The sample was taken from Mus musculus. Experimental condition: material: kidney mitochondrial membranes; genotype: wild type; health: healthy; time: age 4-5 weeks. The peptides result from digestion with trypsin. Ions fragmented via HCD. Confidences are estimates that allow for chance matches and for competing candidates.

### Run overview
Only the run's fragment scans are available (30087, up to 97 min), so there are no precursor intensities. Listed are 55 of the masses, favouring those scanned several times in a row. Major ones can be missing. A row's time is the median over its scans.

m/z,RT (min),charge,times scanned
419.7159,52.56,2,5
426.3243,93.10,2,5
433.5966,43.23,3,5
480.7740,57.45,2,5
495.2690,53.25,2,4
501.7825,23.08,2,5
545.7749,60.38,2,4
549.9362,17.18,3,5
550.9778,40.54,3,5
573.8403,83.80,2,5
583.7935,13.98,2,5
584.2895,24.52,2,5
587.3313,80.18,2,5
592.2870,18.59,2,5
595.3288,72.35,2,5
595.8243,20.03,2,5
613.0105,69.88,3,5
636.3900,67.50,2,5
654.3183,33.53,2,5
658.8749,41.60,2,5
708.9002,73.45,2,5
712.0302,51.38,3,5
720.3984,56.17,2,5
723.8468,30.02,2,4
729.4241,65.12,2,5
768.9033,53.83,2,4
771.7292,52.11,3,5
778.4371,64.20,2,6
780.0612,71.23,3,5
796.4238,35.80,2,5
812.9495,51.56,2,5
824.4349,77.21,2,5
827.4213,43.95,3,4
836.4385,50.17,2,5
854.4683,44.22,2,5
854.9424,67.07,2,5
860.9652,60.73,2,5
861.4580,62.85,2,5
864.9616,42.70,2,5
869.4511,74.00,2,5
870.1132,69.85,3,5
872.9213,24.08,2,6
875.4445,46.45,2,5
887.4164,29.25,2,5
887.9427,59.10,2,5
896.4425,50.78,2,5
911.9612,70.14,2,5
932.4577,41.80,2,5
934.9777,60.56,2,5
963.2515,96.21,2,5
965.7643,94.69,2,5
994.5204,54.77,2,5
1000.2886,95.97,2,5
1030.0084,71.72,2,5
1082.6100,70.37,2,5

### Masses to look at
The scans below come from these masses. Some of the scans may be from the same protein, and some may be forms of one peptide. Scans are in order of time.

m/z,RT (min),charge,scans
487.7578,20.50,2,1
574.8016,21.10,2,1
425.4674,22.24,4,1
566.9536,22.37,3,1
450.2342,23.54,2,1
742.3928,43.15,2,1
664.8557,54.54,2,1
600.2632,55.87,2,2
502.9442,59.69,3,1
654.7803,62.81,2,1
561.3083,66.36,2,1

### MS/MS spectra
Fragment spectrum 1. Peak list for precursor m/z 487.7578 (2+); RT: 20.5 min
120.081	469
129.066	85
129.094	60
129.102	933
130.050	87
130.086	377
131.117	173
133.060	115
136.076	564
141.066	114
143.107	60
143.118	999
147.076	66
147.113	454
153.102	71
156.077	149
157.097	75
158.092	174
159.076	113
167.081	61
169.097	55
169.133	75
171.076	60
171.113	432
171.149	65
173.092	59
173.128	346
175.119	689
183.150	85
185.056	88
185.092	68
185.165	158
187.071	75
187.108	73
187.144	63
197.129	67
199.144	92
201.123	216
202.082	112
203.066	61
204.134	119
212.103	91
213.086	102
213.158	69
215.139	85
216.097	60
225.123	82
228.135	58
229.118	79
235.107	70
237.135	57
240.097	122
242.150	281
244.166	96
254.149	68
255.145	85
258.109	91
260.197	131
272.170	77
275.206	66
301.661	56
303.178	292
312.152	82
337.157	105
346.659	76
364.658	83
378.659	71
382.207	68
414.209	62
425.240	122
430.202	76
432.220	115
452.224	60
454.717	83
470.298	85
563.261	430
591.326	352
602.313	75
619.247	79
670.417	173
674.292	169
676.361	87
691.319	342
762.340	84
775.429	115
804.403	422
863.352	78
Proposed peptide: AVLQMEQR
Confidence: 99%
Alternatives: none close
Source protein: Nucleobindin-1 (Nucb1, Q02819)
Annotated peaks: 143.118: a2, 153.102: b2-18, 158.092: y1-17, 171.113: b2, 175.119: y1, 303.178: y2, 337.157: y5-18^2, 414.209: y3-18, 432.220: y3, 563.261: y4, 674.292: y5-17, 691.319: y5, 804.403: y6

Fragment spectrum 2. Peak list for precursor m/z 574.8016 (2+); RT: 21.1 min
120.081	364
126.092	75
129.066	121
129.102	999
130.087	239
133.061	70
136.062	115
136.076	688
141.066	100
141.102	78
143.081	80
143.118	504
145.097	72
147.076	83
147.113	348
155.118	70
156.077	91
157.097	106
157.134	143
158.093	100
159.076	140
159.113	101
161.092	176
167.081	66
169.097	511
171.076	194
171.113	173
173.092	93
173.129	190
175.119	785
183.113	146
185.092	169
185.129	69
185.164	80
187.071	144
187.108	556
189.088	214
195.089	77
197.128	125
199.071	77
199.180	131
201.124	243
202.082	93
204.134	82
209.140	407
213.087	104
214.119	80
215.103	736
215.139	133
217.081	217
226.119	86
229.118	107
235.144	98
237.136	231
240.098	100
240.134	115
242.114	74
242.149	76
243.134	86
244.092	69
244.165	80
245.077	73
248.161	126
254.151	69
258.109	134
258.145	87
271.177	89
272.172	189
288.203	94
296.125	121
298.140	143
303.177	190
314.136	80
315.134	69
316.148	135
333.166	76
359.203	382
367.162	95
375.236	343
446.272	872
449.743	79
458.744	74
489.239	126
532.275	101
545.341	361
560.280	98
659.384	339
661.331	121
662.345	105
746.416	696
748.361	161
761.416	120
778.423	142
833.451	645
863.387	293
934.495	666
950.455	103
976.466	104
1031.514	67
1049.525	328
Proposed peptide: DVTSSSRQIR
Confidence: 90%
Alternatives: none close
Source protein: Keratin, type I cytoskeletal 14 (KRT14, P02533, Homo sapiens) (or a close relative), a common contaminant
Annotated peaks: 158.093: y1-17, 175.119: y1, 187.108: a2, 215.103: b2, 271.177: y2-17, 288.203: y2, 298.140: b3-18, 316.148: b3, 458.744: y8-18^2, 659.384: y5, 746.416: y6, 833.451: y7, 934.495: y8

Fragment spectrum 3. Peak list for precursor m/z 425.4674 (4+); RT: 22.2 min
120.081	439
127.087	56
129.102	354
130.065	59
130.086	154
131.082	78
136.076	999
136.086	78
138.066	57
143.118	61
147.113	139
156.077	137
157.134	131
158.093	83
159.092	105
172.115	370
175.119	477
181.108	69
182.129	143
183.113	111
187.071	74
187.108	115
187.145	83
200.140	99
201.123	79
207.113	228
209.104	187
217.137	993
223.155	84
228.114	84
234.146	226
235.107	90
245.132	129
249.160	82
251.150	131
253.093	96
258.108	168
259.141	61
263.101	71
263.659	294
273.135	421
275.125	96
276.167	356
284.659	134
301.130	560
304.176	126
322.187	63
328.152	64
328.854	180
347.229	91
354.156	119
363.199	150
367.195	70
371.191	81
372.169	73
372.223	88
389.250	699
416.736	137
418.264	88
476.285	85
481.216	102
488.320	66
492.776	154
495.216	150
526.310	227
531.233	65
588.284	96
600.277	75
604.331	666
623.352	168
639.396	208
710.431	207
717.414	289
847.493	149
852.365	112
Proposed peptide: HYALDDHHALHLTR
Confidence: 99%
Alternatives: none close
Source protein: Methylcrotonoyl-CoA carboxylase beta chain, mitochondrial (Mccc2, Q3ULD5)
Annotated peaks: 136.076: imm(Y), 158.093: y1-17, 175.119: y1, 181.108: internal-HA-28, 207.113: internal-YA-28, 209.104: internal-HA, 223.155: internal-LH-28, 235.107: internal-YA, 251.150: internal-LH, 253.093: internal-DH, 259.141: y2-17, 263.659: y4^2, 273.135: a2, 275.125: internal-HH, 276.167: y2, 301.130: b2, 322.187: internal-HAL, 328.854: y8^3, 354.156: b9^3, 367.195: y9^3, 372.169: b3, 372.223: y3-17, 389.250: y3, 492.776: y8^2, 495.216: b8^2, 526.310: y4, 600.277: b5, 639.396: y5, 710.431: y6, 847.493: y7, 852.365: b7

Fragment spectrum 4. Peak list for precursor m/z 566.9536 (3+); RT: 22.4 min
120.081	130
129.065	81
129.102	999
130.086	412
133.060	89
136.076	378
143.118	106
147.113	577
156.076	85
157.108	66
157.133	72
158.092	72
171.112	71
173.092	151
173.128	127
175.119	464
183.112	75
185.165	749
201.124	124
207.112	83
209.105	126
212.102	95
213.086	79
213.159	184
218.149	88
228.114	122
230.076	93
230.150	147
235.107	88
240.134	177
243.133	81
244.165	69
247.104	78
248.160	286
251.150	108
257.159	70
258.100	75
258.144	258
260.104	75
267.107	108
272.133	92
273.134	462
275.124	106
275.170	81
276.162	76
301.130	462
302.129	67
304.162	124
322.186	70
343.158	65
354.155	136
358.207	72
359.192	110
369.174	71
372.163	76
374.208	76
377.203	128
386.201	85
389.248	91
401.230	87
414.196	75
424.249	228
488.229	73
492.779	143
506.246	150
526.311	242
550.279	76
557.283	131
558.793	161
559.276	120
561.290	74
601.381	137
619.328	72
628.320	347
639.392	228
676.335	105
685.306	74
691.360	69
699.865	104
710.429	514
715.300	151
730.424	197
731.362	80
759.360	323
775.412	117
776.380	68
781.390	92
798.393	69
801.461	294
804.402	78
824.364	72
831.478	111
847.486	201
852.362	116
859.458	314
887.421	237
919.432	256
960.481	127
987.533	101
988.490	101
The same neutral mass as scan 3, at another charge and at about the same time. Shared peaks include scan 3's y1, y2, y3, y4, y5, y6, y7 and y8^2.
Proposed peptide: HYALDDHHALHLTR
Confidence: 99%
Alternatives: none close
Source protein: Methylcrotonoyl-CoA carboxylase beta chain, mitochondrial (Mccc2, Q3ULD5)
Annotated peaks: 136.076: imm(Y), 157.108: y1-18, 158.092: y1-17, 175.119: y1, 243.133: b4^2, 273.134: a2, 276.162: y2, 301.130: b2, 322.186: internal-HAL, 354.155: b3-18, 372.163: b3, 389.248: y3, 424.249: y7^2, 492.779: y8^2, 526.311: y4, 639.392: y5, 691.360: y12-17^2, 699.865: y12^2, 710.429: y6, 715.300: b6, 781.390: y13^2, 824.364: a7, 847.486: y7, 852.362: b7

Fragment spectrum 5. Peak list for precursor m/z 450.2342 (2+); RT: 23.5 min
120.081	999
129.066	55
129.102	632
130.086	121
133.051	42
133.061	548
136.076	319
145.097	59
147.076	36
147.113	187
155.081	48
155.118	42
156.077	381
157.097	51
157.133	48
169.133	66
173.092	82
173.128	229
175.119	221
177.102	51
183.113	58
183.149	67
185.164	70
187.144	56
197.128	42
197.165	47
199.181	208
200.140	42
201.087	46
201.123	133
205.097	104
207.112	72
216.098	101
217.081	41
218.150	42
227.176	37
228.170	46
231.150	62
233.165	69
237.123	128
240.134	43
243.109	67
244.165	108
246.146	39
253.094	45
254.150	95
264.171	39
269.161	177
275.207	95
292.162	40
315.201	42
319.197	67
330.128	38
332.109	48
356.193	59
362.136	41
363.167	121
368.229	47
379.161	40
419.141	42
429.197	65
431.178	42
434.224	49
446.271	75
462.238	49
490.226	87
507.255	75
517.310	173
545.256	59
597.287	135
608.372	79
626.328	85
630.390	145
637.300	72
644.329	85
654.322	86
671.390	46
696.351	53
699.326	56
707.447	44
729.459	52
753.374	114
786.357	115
Proposed peptide: KYSQFIN
Confidence: 40%
Alternatives: none close
Source protein: Endoplasmin (Hsp90b1, P08113), if the peptide is right
Annotated peaks: 120.081: imm(F), 133.061: y1, 136.076: imm(Y), 246.146: y2, 264.171: a2, 292.162: b2, 363.167: internal-SQF, 379.161: internal-YSQ, 490.226: b4-17, 507.255: b4, 626.328: a5, 637.300: b5-17, 654.322: b5

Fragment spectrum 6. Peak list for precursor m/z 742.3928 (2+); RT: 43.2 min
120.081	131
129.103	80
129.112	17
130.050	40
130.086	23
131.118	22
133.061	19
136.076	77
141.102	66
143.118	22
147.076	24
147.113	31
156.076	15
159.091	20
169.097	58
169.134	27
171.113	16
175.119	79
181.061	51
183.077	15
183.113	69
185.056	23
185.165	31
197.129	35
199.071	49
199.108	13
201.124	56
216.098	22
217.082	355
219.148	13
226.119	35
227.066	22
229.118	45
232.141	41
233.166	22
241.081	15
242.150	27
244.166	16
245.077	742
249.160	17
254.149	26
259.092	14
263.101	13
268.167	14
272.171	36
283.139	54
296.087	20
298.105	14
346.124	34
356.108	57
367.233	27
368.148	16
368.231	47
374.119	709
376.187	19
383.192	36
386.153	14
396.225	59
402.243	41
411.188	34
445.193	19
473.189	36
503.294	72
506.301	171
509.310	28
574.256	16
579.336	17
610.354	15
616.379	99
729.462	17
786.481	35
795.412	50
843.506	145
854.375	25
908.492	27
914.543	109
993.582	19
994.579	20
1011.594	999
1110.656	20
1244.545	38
Proposed peptide: DEEVPAGGIITGIGR
Confidence: 99%
Alternatives: none close
Source protein: Methylcrotonoyl-CoA carboxylase beta chain, mitochondrial (Mccc2, Q3ULD5)
Annotated peaks: 129.112: imm(R), 141.102: internal-PA-28, 143.118: internal-GI-28, 169.097: internal-PA, 169.134: internal-VP-28, 171.113: internal-GI, 175.119: y1, 197.129: internal-VP, 201.124: internal-EV-28, 217.082: a2, 226.119: internal-PAG, 227.066: b2-18, 229.118: internal-EV, 232.141: y2, 241.081: internal-EE-18, 245.077: b2, 259.092: internal-EE, 268.167: internal-VPA, 283.139: internal-PAGG, 346.124: a3, 356.108: b3-18, 374.119: b3, 396.225: internal-PAGGI, 402.243: y4, 445.193: a4, 473.189: b4, 503.294: y5, 506.301: y11^2, 509.310: internal-PAGGII, 616.379: y6, 729.462: y7, 786.481: y8, 843.506: y9, 914.543: y10, 993.582: y11-18, 994.579: y11-18 iso1, 1011.594: y11, 1110.656: y12

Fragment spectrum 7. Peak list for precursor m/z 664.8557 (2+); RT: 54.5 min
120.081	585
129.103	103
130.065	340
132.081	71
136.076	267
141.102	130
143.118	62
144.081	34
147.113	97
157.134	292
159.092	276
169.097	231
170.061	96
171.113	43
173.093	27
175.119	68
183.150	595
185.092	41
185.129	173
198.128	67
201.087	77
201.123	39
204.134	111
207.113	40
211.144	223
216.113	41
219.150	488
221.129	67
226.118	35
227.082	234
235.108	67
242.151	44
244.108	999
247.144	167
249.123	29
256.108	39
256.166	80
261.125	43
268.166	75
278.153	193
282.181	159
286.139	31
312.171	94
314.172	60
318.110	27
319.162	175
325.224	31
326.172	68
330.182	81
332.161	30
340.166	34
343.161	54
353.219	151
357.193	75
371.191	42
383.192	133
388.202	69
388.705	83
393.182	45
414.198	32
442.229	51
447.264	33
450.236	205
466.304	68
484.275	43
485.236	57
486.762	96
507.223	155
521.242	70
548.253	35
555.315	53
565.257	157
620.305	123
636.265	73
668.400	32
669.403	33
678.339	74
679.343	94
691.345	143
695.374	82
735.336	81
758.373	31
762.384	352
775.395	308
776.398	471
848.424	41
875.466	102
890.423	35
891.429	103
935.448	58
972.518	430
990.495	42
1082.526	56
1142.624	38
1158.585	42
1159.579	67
Proposed peptide: WGLPIAAINDMK
Confidence: 99%
Alternatives: none close
Source protein: Mitochondrial pyruvate carrier 1 (Mpc1, P63030)
Annotated peaks: 129.103: y1-18, 147.113: y1, 159.092: imm(W), 216.113: a2, 244.108: b2, 256.166: internal-IAA, 261.125: y2-17, 268.166: internal-GLP, 278.153: y2, 282.181: internal-PIA, 343.161: internal-IND, 353.219: internal-PIAA, 357.193: b3, 393.182: y3, 414.198: internal-AIND, 466.304: internal-PIAAI, 486.762: y9^2, 507.223: y4, 620.305: y5, 691.345: y6, 762.384: y7, 875.466: y8, 972.518: y9, 1142.624: y11

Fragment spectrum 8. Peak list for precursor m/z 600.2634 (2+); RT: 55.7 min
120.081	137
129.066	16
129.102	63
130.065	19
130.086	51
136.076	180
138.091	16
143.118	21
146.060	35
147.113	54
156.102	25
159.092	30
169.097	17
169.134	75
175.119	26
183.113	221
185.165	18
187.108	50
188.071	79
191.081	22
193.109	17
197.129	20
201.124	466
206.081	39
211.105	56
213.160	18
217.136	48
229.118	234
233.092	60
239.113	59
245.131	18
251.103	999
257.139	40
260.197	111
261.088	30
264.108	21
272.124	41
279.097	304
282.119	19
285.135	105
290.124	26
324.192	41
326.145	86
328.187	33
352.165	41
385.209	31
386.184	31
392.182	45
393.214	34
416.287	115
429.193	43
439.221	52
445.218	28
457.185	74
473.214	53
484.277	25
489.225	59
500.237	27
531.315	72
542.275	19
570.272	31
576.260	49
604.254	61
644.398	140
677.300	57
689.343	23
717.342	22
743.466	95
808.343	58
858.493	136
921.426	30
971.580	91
Proposed peptide: DYLMSTHFW
Confidence: 70%
Alternatives: none close
Source protein: Mitochondrial pyruvate carrier 1 (Mpc1, P63030), if the peptide is right
Annotated peaks: 120.081: imm(F), 136.076: imm(Y), 159.092: imm(W), 251.103: a2, 261.088: b2-18, 279.097: b2, 326.145: internal-STH, 352.165: y2, 386.184: internal-THF, 392.182: b3, 457.185: internal-MSTH, 473.214: internal-STHF, 489.225: y3, 677.300: y5, 808.343: y6, 921.426: y7

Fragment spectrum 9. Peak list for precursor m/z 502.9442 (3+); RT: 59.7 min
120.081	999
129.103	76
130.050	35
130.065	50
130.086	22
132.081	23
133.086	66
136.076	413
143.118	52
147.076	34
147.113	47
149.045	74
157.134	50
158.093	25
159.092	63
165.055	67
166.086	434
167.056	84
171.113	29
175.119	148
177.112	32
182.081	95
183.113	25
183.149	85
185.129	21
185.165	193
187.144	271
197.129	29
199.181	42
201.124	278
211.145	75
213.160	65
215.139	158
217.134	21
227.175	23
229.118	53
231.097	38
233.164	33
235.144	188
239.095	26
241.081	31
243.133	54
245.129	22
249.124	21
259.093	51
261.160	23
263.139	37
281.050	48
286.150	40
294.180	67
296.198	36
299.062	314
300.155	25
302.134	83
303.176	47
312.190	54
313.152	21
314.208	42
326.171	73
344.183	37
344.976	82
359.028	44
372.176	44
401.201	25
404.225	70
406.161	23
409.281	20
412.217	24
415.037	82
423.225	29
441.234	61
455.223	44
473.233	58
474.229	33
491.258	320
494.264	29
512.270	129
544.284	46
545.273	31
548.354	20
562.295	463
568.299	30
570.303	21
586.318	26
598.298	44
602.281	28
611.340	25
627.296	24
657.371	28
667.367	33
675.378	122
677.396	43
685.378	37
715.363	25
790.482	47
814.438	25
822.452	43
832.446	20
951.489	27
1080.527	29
Proposed peptide: LVTLEEFLASTQR
Confidence: 99%
Alternatives: none close
Source protein: Nucleobindin-1 (Nucb1, Q02819)
Annotated peaks: 120.081: imm(F), 158.093: y1-17, 175.119: y1, 185.165: a2, 213.160: b2, 286.150: y2-17, 296.198: b3-18, 303.176: y2, 314.208: b3, 326.171: internal-TLE-18, 344.183: internal-TLE, 372.176: internal-LEE, 404.225: y3, 406.161: internal-EEF, 409.281: b4-18, 474.229: y4-17, 491.258: y4, 544.284: y5-18, 545.273: y5-17, 562.295: y5, 657.371: y6-18, 667.367: b6-18, 675.378: y6, 685.378: b6, 814.438: b7-18, 822.452: y7, 832.446: b7, 951.489: y8, 1080.527: y9

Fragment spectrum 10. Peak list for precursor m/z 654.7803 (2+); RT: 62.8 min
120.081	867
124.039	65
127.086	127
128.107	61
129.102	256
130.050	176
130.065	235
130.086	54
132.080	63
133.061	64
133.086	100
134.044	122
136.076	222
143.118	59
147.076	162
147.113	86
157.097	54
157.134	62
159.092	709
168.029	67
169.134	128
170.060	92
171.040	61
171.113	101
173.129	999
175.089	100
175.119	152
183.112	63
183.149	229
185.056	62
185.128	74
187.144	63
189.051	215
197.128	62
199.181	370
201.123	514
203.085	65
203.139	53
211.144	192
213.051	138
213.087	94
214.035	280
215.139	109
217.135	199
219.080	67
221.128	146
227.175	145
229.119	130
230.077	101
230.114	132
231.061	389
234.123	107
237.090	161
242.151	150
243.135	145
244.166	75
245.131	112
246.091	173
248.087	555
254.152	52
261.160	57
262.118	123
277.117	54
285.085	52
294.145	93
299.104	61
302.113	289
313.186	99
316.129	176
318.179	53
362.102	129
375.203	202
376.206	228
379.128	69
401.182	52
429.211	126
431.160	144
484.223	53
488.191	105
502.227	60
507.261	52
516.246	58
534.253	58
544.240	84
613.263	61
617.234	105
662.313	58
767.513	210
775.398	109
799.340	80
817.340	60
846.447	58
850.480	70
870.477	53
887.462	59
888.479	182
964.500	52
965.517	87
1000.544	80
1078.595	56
Proposed peptide: TVWDWELMND
Confidence: 99%
Alternatives: none close
Source protein: Endoplasmin (Hsp90b1, P08113)
Annotated peaks: 134.044: y1, 159.092: imm(W), 173.129: a2, 183.112: b2-18, 201.123: b2, 230.077: y2-18, 231.061: y2-17, 248.087: y2, 362.102: y3-17, 379.128: y3, 401.182: internal-VWD, 429.211: internal-WEL, 484.223: b4-18, 488.191: internal-WDW, 502.227: b4, 544.240: internal-DWEL, 617.234: internal-WDWE, 799.340: b6-18, 817.340: b6

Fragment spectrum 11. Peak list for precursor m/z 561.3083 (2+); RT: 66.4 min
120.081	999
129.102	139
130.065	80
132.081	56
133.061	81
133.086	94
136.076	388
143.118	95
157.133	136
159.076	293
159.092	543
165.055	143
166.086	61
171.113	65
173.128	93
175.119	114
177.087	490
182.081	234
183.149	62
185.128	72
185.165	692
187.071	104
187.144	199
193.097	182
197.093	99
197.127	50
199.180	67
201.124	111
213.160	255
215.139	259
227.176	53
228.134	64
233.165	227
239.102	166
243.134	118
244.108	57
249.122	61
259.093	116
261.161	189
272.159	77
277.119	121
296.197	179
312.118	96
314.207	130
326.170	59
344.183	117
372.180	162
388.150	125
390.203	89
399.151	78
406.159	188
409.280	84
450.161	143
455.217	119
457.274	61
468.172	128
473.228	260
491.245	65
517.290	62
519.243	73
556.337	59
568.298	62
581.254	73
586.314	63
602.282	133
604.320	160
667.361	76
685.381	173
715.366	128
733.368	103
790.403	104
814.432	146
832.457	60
Against scan 9, the neutral mass is about 385.21 Da lighter. Recurring here: scan 9's b2, b3, b6 and b7. Shifted by that mass: that scan's y5 to 177.087 (y2 here).
Proposed peptide: LVTLEEFLAS
Confidence: 99%
Alternatives: none close
Source protein: Nucleobindin-1 (Nucb1, Q02819)
Annotated peaks: 120.081: imm(F), 159.076: y2-18, 177.087: y2, 185.165: a2, 213.160: b2, 272.159: y3-18, 296.197: b3-18, 314.207: b3, 326.170: internal-TLE-18, 344.183: internal-TLE, 372.180: internal-LEE, 388.150: internal-EEF-18, 390.203: internal-EFL, 406.159: internal-EEF, 409.280: b4-18, 473.228: internal-TLEE, 519.243: internal-LEEF, 556.337: b5, 667.361: b6-18, 685.381: b6, 790.403: y7-18, 814.432: b7-18, 832.457: b7

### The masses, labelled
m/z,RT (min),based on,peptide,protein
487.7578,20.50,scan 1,AVLQMEQR,Nucb1
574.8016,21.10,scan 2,DVTSSSRQIR,"KRT14 of Homo sapiens (or a close relative), a contaminant"
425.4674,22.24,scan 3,HYALDDHHALHLTR,Mccc2
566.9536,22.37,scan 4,HYALDDHHALHLTR,Mccc2
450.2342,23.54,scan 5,KYSQFIN (only a guess),"Hsp90b1, if the peptide is right"
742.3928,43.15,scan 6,DEEVPAGGIITGIGR,Mccc2
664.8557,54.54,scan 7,WGLPIAAINDMK,Mpc1
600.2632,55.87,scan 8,DYLMSTHFW (uncertain),"Mpc1, if the peptide is right"
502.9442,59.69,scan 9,LVTLEEFLASTQR,Nucb1
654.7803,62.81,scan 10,TVWDWELMND,Hsp90b1
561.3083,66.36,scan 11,LVTLEEFLAS,Nucb1

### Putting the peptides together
- Scans 1, 9 and 11: 3 peptides of Nucleobindin-1 (Nucb1, Q02819). These scans cover residues 310-322 and 391-398 of its 459 residues.
- Scans 3, 4 and 6: 2 peptides of Methylcrotonoyl-CoA carboxylase beta chain, mitochondrial (Mccc2, Q3ULD5). These scans cover residues 111-125 and 275-288 of its 563 residues.